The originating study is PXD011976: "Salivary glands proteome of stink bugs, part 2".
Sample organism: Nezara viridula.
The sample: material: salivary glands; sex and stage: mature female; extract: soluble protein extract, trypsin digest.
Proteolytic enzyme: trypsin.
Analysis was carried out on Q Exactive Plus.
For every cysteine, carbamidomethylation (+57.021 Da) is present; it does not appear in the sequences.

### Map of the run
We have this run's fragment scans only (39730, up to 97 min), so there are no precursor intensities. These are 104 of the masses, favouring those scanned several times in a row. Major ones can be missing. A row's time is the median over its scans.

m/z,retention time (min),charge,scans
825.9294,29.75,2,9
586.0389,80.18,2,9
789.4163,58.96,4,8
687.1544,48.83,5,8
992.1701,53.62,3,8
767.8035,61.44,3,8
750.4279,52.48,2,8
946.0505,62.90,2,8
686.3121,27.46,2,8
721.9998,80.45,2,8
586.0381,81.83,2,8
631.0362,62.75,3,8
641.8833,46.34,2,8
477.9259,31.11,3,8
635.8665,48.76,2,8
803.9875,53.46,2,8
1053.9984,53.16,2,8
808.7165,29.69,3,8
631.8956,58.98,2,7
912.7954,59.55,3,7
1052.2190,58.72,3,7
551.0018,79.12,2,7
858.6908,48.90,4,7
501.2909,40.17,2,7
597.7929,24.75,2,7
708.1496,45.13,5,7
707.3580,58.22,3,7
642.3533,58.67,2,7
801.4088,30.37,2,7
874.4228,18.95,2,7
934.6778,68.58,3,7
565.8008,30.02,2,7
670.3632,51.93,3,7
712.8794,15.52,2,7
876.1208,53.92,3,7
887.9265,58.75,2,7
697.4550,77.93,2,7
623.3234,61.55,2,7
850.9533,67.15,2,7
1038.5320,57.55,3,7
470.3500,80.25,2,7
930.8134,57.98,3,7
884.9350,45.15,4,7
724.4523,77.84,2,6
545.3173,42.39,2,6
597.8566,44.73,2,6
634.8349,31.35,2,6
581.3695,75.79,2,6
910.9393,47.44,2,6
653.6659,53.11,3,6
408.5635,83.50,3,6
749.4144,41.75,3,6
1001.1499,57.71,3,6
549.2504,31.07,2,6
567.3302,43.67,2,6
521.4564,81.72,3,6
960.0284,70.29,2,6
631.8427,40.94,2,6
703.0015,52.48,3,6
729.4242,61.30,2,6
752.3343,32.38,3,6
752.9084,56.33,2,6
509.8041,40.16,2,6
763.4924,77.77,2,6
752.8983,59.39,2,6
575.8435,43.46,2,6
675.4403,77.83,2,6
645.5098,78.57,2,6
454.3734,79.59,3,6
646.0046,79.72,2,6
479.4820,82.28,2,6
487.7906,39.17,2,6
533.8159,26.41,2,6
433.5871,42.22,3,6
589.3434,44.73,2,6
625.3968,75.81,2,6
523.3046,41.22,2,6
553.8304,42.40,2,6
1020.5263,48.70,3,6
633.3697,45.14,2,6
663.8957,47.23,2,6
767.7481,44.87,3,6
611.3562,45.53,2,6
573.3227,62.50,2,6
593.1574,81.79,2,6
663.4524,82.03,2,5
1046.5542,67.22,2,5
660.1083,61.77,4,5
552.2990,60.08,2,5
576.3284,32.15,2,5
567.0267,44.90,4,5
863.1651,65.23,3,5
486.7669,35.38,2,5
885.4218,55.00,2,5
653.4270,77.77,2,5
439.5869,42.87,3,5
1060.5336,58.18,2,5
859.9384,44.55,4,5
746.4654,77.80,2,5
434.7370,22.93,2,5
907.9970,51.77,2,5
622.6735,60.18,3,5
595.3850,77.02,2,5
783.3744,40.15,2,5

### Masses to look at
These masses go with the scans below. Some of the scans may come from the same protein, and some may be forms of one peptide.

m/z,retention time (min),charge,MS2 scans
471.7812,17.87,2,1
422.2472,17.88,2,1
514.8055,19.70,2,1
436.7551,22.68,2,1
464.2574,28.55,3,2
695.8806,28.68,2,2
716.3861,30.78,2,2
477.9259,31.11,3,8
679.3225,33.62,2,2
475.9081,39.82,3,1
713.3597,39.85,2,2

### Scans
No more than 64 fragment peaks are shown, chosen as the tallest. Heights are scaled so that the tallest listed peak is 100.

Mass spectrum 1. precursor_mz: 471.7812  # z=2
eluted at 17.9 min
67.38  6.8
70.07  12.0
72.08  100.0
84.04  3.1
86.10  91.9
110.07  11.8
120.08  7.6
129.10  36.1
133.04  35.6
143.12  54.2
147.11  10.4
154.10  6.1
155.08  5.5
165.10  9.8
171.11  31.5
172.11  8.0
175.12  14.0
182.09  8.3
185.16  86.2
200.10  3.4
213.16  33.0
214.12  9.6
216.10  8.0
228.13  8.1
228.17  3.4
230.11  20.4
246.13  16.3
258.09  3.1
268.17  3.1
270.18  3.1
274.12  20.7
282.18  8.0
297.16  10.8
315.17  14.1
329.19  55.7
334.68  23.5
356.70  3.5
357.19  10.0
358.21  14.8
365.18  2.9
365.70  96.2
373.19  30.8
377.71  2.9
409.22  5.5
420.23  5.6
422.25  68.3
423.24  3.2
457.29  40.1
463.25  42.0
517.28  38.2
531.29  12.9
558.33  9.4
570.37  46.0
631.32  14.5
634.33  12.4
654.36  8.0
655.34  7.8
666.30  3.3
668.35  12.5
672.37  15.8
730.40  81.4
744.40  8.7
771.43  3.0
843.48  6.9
Peaks accounted for: {"y1": 175.12, "y3": 329.19, "y4": 457.29, "y5": 570.37, "y6": 730.40, "y6 2+": 365.70, "y7 2+": 422.25, "b2": 213.16, "b3": 373.19, "y6-NH3 2+": 357.19, "a2": 185.16, "internal-PG": 155.08, "internal-LC-CO": 246.13, "internal-LC": 274.12, "imm P": 70.07, "imm V": 72.08, "imm L/I": 86.10, "imm C(cam)": 133.04}
Best candidate: VLCLKPGR
How sure: 0.99
From: Large ribosomal subunit protein uL13 (NEZAVI_LOCUS10920, A0A9P0MSU1)
Further peaks fit a co-eluting peptide: QAINPCIK, charge 2, m/z 472.26; its peaks: y1 147.11, b2 200.10, y3 420.23, y4 517.28, y5 631.32, y6 744.40

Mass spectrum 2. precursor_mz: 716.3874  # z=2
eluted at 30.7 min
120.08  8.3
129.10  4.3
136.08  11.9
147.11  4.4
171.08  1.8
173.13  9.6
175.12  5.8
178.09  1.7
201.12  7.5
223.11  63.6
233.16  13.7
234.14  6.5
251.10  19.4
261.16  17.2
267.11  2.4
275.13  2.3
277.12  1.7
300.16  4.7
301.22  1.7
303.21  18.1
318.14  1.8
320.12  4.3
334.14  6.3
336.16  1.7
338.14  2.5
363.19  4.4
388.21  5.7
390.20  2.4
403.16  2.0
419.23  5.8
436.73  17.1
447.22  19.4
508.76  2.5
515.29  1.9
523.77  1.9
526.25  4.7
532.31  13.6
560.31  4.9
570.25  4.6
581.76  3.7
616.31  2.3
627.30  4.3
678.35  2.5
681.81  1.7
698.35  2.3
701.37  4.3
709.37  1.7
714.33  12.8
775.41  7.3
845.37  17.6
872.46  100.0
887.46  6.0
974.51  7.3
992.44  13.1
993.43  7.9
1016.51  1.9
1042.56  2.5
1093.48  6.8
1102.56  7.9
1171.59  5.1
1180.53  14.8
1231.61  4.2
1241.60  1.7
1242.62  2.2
Peaks accounted for: {"y1": 175.12, "y2": 303.21, "y5": 678.35, "y6": 775.41, "y6 2+": 388.21, "y7": 872.46, "y7 2+": 436.73, "y9": 1042.56, "b2": 261.16, "b3": 390.20, "b4": 447.22, "b5": 560.31, "a2": 233.16, "a4": 419.23, "a5": 532.31, "internal-FE": 277.12, "internal-EGI": 300.16, "internal-FEG": 334.14, "internal-PPPYD": 570.25, "internal-PPPYDK": 698.35, "imm F": 120.08, "imm Y": 136.08}
Best candidate: LFEGIPPPYDKR
How sure: 0.99
From: Large ribosomal subunit protein uL13 (NEZAVI_LOCUS10920, A0A9P0MSU1)

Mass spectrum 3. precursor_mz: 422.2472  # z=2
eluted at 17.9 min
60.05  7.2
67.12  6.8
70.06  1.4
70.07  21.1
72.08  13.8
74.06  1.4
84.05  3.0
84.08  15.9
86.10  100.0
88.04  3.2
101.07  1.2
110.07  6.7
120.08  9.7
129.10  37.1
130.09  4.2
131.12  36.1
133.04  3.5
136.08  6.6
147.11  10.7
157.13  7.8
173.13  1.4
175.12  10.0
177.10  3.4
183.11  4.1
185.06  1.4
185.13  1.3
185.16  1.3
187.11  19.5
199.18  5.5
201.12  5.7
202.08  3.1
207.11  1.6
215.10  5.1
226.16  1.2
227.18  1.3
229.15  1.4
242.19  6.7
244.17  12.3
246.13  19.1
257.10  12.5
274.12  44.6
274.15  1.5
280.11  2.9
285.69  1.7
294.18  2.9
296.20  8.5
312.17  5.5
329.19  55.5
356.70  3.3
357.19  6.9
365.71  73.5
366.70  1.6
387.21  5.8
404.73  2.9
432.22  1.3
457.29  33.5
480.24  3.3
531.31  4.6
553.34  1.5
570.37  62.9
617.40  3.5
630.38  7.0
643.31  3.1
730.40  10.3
Compared with scan 1, the neutral mass is about 99.07 Da lighter. Recurring here: that scan's y1, y3, y4, y5, y6 and y6 2+. Moved by the same mass: scan 1's b3 to 274.12 (b2 here).
Peaks accounted for: {"y1": 175.12, "y3": 329.19, "y4": 457.29, "y4 2+": 229.15, "y5": 570.37, "y5 2+": 285.69, "y6": 730.40, "y6 2+": 365.71, "b2": 274.12, "b3": 387.21, "y3-NH3": 312.17, "y5-NH3": 553.34, "y6-NH3 2+": 357.19, "a2": 246.13, "internal-KP": 226.16, "internal-LK": 242.19, "imm P": 70.07, "imm K-NH3": 84.08, "imm L/I": 86.10, "imm C(cam)": 133.04}
Best candidate: LCLKPGR
How sure: 0.95
From: Large ribosomal subunit protein uL13 (NEZAVI_LOCUS10920, A0A9P0MSU1)

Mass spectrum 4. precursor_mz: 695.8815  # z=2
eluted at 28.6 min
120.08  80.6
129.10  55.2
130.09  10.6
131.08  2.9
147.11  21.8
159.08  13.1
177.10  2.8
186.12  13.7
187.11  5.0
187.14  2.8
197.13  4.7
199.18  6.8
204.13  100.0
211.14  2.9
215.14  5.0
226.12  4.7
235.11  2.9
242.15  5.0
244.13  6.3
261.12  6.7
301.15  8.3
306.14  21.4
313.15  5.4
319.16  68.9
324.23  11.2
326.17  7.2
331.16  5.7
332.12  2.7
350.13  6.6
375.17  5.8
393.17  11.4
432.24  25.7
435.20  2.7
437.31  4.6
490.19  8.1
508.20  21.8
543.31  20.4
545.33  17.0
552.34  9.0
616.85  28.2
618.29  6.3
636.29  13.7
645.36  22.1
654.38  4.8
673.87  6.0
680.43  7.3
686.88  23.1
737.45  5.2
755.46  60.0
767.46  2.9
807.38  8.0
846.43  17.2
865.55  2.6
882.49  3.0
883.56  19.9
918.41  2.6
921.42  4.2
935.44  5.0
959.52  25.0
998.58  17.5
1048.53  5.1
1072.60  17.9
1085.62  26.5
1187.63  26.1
Peaks accounted for: {"y1": 147.11, "y2": 204.13, "y3": 319.16, "y4": 432.24, "y5": 545.33, "y7": 755.46, "y8": 883.56, "y9": 998.58, "y10": 1085.62, "y10 2+": 543.31, "y11 2+": 616.85, "y12 2+": 645.36, "b2": 159.08, "b3": 306.14, "b4": 393.17, "b5": 508.20, "b8": 846.43, "b9": 959.52, "b10": 1072.60, "b11": 1187.63, "y1-H2O": 129.10, "y1-NH3": 130.09, "y2-H2O": 186.12, "y2-NH3": 187.11, "y3-H2O": 301.15, "y7-H2O": 737.45, "y8-H2O": 865.55, "b4-H2O": 375.17, "b5-H2O": 490.19, "b6-H2O": 618.29, "a2": 131.08, "parent-H2O 2+": 686.88, "internal-PI": 211.14, "internal-FS": 235.11, "internal-DK": 244.13, "internal-SDK-H2O": 313.15, "internal-PIL": 324.23, "internal-SDK": 331.16, "internal-FSD-H2O": 332.12, "internal-FSD": 350.13, "internal-PILI": 437.31, "internal-PILID": 552.34, "imm F": 120.08}
Best candidate: TGFSDKPILIDGK
How sure: 0.99
From: Large ribosomal subunit protein uL13 (NEZAVI_LOCUS10920, A0A9P0MSU1)
Further peaks fit a co-eluting peptide: LTELQMQIQCK, charge 2, m/z 696.35; its peaks: b2 215.14, y3 435.20, y6 807.38, y7 935.44, y8 1048.53

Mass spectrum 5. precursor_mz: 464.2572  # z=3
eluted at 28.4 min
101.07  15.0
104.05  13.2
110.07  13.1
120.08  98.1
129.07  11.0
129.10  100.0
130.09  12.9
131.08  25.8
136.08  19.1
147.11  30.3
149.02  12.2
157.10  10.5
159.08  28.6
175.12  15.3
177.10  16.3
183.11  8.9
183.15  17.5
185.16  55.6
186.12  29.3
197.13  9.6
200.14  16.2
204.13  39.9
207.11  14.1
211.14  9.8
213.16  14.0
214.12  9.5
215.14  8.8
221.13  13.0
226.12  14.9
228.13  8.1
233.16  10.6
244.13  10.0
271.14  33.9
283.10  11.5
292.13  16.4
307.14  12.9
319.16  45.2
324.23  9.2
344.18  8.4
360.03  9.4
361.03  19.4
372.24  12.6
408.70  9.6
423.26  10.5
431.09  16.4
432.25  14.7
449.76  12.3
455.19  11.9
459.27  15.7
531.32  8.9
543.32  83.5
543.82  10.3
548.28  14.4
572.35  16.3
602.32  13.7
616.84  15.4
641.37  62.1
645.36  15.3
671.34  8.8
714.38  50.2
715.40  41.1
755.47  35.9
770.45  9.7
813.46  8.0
The same neutral mass as scan 4, in a different charge state and at about the same time. Shared peaks include scan 4's y1, y2, y3, y4, y7, y10 2+, y11 2+ and y12 2+.
Peaks accounted for: {"y1": 147.11, "y2": 204.13, "y3": 319.16, "y4": 432.25, "y7": 755.47, "y10 2+": 543.32, "y11 2+": 616.84, "y12 2+": 645.36, "b2": 159.08, "y1-H2O": 129.10, "y1-NH3": 130.09, "y2-H2O": 186.12, "a2": 131.08, "internal-GFS": 292.13, "internal-PIL": 324.23, "imm F": 120.08}
Best candidate: TGFSDKPILIDGK
How sure: 0.99
From: Large ribosomal subunit protein uL13 (NEZAVI_LOCUS10920, A0A9P0MSU1)

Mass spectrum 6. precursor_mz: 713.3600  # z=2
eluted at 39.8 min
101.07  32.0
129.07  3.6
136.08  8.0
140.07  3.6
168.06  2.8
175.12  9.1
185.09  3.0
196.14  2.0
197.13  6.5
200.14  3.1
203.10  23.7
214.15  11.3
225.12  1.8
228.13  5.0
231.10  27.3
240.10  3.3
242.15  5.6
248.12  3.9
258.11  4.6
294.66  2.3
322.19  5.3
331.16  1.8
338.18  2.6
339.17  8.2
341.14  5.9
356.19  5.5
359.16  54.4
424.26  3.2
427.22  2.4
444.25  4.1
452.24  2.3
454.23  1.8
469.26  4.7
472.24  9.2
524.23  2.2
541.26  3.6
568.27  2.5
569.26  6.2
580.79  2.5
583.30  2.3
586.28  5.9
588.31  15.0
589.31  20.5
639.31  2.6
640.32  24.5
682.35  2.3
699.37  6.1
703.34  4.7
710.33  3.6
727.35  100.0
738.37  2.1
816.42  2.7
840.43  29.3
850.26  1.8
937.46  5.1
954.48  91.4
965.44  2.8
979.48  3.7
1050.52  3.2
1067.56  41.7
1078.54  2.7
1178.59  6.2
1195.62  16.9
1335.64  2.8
Peaks accounted for: {"y1": 175.12, "y2": 322.19, "y3": 469.26, "y4": 583.30, "y5": 640.32, "y6": 727.35, "y7": 840.43, "y8": 954.48, "y9": 1067.56, "y10": 1195.62, "b2": 231.10, "b3": 359.16, "b4": 472.24, "b5": 586.28, "b6": 699.37, "y6-NH3": 710.33, "y8-NH3": 937.46, "y10-NH3": 1178.59, "y10-H2O 2+": 589.31, "b3-H2O": 341.14, "b4-H2O": 454.23, "b5-H2O": 568.27, "b5-NH3": 569.26, "b6-NH3": 682.35, "a2": 203.10, "a3": 331.16, "a4": 444.25, "internal-IN-CO": 200.14, "internal-QI-CO": 214.15, "internal-IN": 228.13, "internal-EQ-H2O": 240.10, "internal-QI": 242.15, "internal-EQ": 258.11, "internal-QIN": 356.19, "imm Q": 101.07}
Best candidate: TEQINISGNFFR
How sure: 0.99
From: Large ribosomal subunit protein uL13 (NEZAVI_LOCUS10920, A0A9P0MSU1)

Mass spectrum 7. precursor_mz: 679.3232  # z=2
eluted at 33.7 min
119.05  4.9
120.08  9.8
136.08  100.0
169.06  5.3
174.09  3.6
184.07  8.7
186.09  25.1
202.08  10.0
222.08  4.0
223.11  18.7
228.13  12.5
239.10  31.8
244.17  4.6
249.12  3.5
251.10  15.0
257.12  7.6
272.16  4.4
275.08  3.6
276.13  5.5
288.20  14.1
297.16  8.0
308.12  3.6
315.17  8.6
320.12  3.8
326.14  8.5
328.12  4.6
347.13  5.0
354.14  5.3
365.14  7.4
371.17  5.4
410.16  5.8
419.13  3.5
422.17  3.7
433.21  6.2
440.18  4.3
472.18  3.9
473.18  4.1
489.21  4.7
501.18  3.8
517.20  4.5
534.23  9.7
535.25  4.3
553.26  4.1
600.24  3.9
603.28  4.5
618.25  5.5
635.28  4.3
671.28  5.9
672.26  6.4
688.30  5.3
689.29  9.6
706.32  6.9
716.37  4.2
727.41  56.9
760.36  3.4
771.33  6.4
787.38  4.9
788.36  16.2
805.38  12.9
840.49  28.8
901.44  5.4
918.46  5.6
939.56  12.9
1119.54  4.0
Peaks accounted for: {"y2": 239.10, "y3": 326.14, "y4": 440.18, "y5": 553.26, "b2": 186.09, "b3": 257.12, "b4": 371.17, "b5": 534.23, "b6": 635.28, "b7": 706.32, "b8": 805.38, "b9": 918.46, "b11": 1119.54, "y3-H2O": 308.12, "y4-H2O": 422.17, "y5-H2O": 535.25, "b2-NH3": 169.06, "b4-NH3": 354.14, "b5-NH3": 517.20, "b6-NH3": 618.25, "b7-H2O": 688.30, "b7-NH3": 689.29, "b8-H2O": 787.38, "b8-NH3": 788.36, "b9-NH3": 901.44, "internal-NS-CO": 174.09, "internal-NS-H2O": 184.07, "internal-NS": 202.08, "internal-SY-CO": 223.11, "internal-IN": 228.13, "internal-SY": 251.10, "internal-TAV": 272.16, "internal-INS-H2O": 297.16, "internal-INS": 315.17, "internal-NSY-H2O": 347.13, "internal-NSY": 365.14, "imm Y": 136.08}
Best candidate: ANANYTAVINSYG
How sure: 0.99
From: Large ribosomal subunit protein uL13 (NEZAVI_LOCUS10920, A0A9P0MSU1)

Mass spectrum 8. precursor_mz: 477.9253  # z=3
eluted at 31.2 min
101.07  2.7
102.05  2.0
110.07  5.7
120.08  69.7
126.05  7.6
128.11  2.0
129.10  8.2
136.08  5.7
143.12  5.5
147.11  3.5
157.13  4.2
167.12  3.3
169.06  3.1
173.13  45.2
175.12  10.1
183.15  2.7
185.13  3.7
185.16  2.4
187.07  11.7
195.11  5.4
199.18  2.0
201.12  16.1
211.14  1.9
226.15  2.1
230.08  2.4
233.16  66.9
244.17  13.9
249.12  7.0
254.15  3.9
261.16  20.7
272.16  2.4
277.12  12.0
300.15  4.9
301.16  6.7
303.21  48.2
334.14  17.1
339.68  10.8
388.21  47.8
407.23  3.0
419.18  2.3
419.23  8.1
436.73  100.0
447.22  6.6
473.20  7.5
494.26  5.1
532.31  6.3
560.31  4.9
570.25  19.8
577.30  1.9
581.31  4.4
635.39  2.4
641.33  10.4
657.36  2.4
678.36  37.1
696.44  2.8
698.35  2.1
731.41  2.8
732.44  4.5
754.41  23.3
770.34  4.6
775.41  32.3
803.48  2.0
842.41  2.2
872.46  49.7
The same neutral mass as scan 2, at another charge. Recurring here: scan 2's b5, y1, y2, y5, y6, y6 2+, y7 and y7 2+.
Peaks accounted for: {"y1": 175.12, "y2": 303.21, "y4": 581.31, "y5": 678.36, "y5 2+": 339.68, "y6": 775.41, "y6 2+": 388.21, "y7": 872.46, "y7 2+": 436.73, "b2": 261.16, "b4": 447.22, "b5": 560.31, "b6": 657.36, "b7": 754.41, "y10-H2O 2+": 577.30, "a2": 233.16, "a4": 419.23, "a5": 532.31, "internal-PP-CO": 167.12, "internal-EG-H2O": 169.06, "internal-IP-CO": 183.15, "internal-EG": 187.07, "internal-PP": 195.11, "internal-IP": 211.14, "internal-FE-CO": 249.12, "internal-FE": 277.12, "internal-EGI": 300.15, "internal-FEG": 334.14, "internal-PPYD": 473.20, "internal-PPPYD": 570.25, "internal-PPPYDK": 698.35, "imm E": 102.05, "imm F": 120.08, "imm Y": 136.08}
Best candidate: LFEGIPPPYDKR
How sure: 0.99
From: Large ribosomal subunit protein uL13 (NEZAVI_LOCUS10920, A0A9P0MSU1)

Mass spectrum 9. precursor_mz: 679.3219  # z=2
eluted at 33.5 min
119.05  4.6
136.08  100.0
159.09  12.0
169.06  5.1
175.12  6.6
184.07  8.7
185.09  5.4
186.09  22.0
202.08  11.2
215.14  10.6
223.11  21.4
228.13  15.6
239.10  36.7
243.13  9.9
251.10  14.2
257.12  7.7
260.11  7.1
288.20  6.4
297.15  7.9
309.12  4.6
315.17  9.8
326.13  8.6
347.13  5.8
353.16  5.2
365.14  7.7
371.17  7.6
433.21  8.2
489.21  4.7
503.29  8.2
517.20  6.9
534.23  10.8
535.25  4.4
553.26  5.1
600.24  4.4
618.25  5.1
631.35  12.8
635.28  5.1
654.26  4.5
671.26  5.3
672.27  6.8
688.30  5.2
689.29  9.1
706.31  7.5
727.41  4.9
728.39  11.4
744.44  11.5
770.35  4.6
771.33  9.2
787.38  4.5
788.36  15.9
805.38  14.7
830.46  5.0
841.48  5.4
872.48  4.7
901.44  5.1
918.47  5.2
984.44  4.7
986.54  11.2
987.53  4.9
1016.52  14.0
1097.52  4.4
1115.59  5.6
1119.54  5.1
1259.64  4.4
Same precursor as scan 7 and at about the same time. The peaks in common include that scan's b6, b7, b8, b9, b11, y2, y3 and y5.
Peaks accounted for: {"y2": 239.10, "y3": 326.13, "y5": 553.26, "b2": 186.09, "b3": 257.12, "b4": 371.17, "b5": 534.23, "b6": 635.28, "b7": 706.31, "b8": 805.38, "b9": 918.47, "b11": 1119.54, "y5-H2O": 535.25, "b2-NH3": 169.06, "b4-H2O": 353.16, "b5-NH3": 517.20, "b6-NH3": 618.25, "b7-H2O": 688.30, "b7-NH3": 689.29, "b8-H2O": 787.38, "b8-NH3": 788.36, "b9-NH3": 901.44, "internal-NS-H2O": 184.07, "internal-NS": 202.08, "internal-SY-CO": 223.11, "internal-IN": 228.13, "internal-SY": 251.10, "internal-INS-H2O": 297.15, "internal-INS": 315.17, "internal-NSY-H2O": 347.13, "internal-NSY": 365.14, "imm Y": 136.08}
Best candidate: ANANYTAVINSYG
How sure: 0.99
From: Large ribosomal subunit protein uL13 (NEZAVI_LOCUS10920, A0A9P0MSU1)

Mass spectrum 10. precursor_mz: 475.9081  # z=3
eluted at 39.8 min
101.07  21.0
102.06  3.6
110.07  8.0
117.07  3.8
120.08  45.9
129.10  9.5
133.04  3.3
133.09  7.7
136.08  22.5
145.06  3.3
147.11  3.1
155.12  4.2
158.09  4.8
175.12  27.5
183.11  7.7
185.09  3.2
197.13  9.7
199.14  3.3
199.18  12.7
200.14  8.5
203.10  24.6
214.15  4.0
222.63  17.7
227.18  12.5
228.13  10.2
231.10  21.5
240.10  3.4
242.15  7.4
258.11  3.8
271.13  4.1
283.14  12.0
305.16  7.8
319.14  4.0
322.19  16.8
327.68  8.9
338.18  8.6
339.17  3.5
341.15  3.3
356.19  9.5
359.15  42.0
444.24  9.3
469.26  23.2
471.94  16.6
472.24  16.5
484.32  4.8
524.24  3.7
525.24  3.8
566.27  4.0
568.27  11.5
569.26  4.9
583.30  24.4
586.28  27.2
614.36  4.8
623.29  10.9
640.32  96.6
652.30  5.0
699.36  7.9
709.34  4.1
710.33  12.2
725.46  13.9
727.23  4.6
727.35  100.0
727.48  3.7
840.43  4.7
The same neutral mass as scan 6, at another charge and at about the same time. Shared peaks include that scan's b6, y1, y2, y3, y4, y5, y6 and y7.
Peaks accounted for: {"y1": 175.12, "y2": 322.19, "y3": 469.26, "y4": 583.30, "y5": 640.32, "y6": 727.35, "y7": 840.43, "b2": 231.10, "b3": 359.15, "b4": 472.24, "b5": 586.28, "b6": 699.36, "y1-NH3": 158.09, "y2-NH3": 305.16, "y4-NH3": 566.27, "y5-NH3": 623.29, "y6-H2O": 709.34, "y6-NH3": 710.33, "b3-H2O": 341.15, "b5-H2O": 568.27, "a2": 203.10, "a4": 444.24, "internal-SG-CO": 117.07, "internal-SG": 145.06, "internal-IN-CO": 200.14, "internal-QI-CO": 214.15, "internal-IN": 228.13, "internal-EQ-H2O": 240.10, "internal-QI": 242.15, "internal-EQ": 258.11, "internal-GNF": 319.14, "internal-QIN": 356.19, "imm Q": 101.07, "imm E": 102.06, "imm F": 120.08}
Best candidate: TEQINISGNFFR
How sure: 0.99
From: Large ribosomal subunit protein uL13 (NEZAVI_LOCUS10920, A0A9P0MSU1)

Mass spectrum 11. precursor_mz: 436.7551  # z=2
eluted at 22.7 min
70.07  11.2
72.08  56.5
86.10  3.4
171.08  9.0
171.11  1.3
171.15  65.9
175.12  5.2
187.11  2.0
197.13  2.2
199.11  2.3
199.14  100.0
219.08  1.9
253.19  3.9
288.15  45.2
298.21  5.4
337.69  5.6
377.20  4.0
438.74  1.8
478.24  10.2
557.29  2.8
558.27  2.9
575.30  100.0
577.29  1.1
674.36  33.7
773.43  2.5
Peaks accounted for: {"y1": 175.12, "y3": 377.20, "y4": 478.24, "y5": 575.30, "y5 2+": 288.15, "y6": 674.36, "y6 2+": 337.69, "y7": 773.43, "b2": 199.14, "b3": 298.21, "y5-H2O": 557.29, "y5-NH3": 558.27, "a2": 171.15, "internal-VP": 197.13, "internal-PT": 199.11, "imm P": 70.07, "imm V": 72.08}
Best candidate: VVVPTAMR
How sure: 0.99
From: Large ribosomal subunit protein uL13 (NEZAVI_LOCUS10920, A0A9P0MSU1)

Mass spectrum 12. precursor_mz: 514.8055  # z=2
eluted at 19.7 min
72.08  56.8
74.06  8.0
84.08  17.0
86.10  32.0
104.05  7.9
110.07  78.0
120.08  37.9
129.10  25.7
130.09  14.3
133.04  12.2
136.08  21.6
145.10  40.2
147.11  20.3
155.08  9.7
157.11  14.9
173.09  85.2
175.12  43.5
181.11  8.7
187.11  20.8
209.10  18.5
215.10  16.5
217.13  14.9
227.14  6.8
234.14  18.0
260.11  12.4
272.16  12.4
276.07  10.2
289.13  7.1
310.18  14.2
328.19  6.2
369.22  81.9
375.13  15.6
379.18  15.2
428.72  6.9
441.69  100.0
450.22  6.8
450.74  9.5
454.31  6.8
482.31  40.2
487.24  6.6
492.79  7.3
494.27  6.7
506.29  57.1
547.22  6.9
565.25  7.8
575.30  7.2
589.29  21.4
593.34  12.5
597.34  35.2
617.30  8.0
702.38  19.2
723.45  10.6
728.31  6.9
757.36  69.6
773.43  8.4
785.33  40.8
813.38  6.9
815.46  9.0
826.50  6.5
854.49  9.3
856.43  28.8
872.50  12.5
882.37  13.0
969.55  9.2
Against scan 11, this peptide measures about 156.10 Da heavier. Shared peaks include scan 11's y1, y5 and y7. Moved by the same mass: scan 11's b3 to 454.31 (b4 here).
Peaks accounted for: {"y1": 175.12, "y5": 575.30, "y7": 773.43, "y8": 872.50, "b4": 454.31, "b7": 723.45, "b8": 854.49, "y1-H2O": 157.11, "y2-NH3": 289.13, "a8": 826.50, "parent-NH3 2+": 506.29, "imm V": 72.08, "imm T": 74.06, "imm M": 104.05}
Best candidate: RVVVPTAMR
How sure: 0.99
From: Large ribosomal subunit protein uL13 (NEZAVI_LOCUS10920, A0A9P0MSU1)
Further peaks fit a co-eluting peptide: TAVCDIPPR, charge 2, m/z 514.76; its peaks: b2 173.09, b3 272.16, y3 369.22, y4 482.31, b5 547.22, y5 597.34, y6 757.36, y7 856.43

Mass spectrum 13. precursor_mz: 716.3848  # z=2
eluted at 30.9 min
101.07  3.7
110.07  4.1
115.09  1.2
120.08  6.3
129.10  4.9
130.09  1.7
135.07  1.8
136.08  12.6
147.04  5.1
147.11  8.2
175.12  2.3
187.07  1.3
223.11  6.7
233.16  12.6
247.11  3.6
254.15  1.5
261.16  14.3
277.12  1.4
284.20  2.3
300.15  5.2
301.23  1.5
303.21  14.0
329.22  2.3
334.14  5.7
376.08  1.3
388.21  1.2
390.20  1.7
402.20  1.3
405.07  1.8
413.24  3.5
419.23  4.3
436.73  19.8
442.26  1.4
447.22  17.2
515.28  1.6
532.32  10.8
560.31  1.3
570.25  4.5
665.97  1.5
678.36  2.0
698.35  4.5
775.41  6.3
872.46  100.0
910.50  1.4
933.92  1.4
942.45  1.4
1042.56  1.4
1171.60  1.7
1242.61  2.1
Same neutral mass as scan 8, in a different charge state and at about the same time. Recurring here: that scan's b5, y1, y2, y5, y6, y6 2+, y7 and y7 2+.
Peaks accounted for: {"y1": 175.12, "y2": 303.21, "y5": 678.36, "y6": 775.41, "y6 2+": 388.21, "y7": 872.46, "y7 2+": 436.73, "y9": 1042.56, "y10": 1171.60, "b2": 261.16, "b3": 390.20, "b4": 447.22, "b5": 560.31, "a2": 233.16, "a4": 419.23, "a5": 532.32, "internal-EG": 187.07, "internal-FE": 277.12, "internal-EGI": 300.15, "internal-FEG": 334.14, "internal-PPPYD": 570.25, "internal-PPPYDK": 698.35, "imm F": 120.08, "imm Y": 136.08}
Best candidate: LFEGIPPPYDKR
How sure: 0.99
From: Large ribosomal subunit protein uL13 (NEZAVI_LOCUS10920, A0A9P0MSU1)

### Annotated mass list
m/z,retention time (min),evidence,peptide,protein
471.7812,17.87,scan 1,VLCLKPGR,Large ribosomal subunit protein uL13 (A0A9P0MSU1)
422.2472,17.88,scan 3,LCLKPGR,Large ribosomal subunit protein uL13 (A0A9P0MSU1)
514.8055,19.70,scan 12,RVVVPTAMR,Large ribosomal subunit protein uL13 (A0A9P0MSU1)
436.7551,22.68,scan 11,VVVPTAMR,Large ribosomal subunit protein uL13 (A0A9P0MSU1)
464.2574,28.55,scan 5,TGFSDKPILIDGK,Large ribosomal subunit protein uL13 (A0A9P0MSU1)
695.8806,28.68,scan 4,TGFSDKPILIDGK,Large ribosomal subunit protein uL13 (A0A9P0MSU1)
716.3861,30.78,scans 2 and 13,LFEGIPPPYDKR,Large ribosomal subunit protein uL13 (A0A9P0MSU1)
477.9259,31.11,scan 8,LFEGIPPPYDKR,Large ribosomal subunit protein uL13 (A0A9P0MSU1)
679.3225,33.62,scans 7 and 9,ANANYTAVINSYG,Large ribosomal subunit protein uL13 (A0A9P0MSU1)
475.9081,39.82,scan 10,TEQINISGNFFR,Large ribosomal subunit protein uL13 (A0A9P0MSU1)
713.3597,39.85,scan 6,TEQINISGNFFR,Large ribosomal subunit protein uL13 (A0A9P0MSU1)

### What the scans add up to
- Scans 1, 2, 3, 4, 5, 6, 7, 8, 9, 10, 11, 12 and 13: 8 peptides of Large ribosomal subunit protein uL13 (NEZAVI_LOCUS10920, A0A9P0MSU1). These scans cover residues 2-14, 40-51, 106-117, 119-135 and 190-202 of its 204 residues.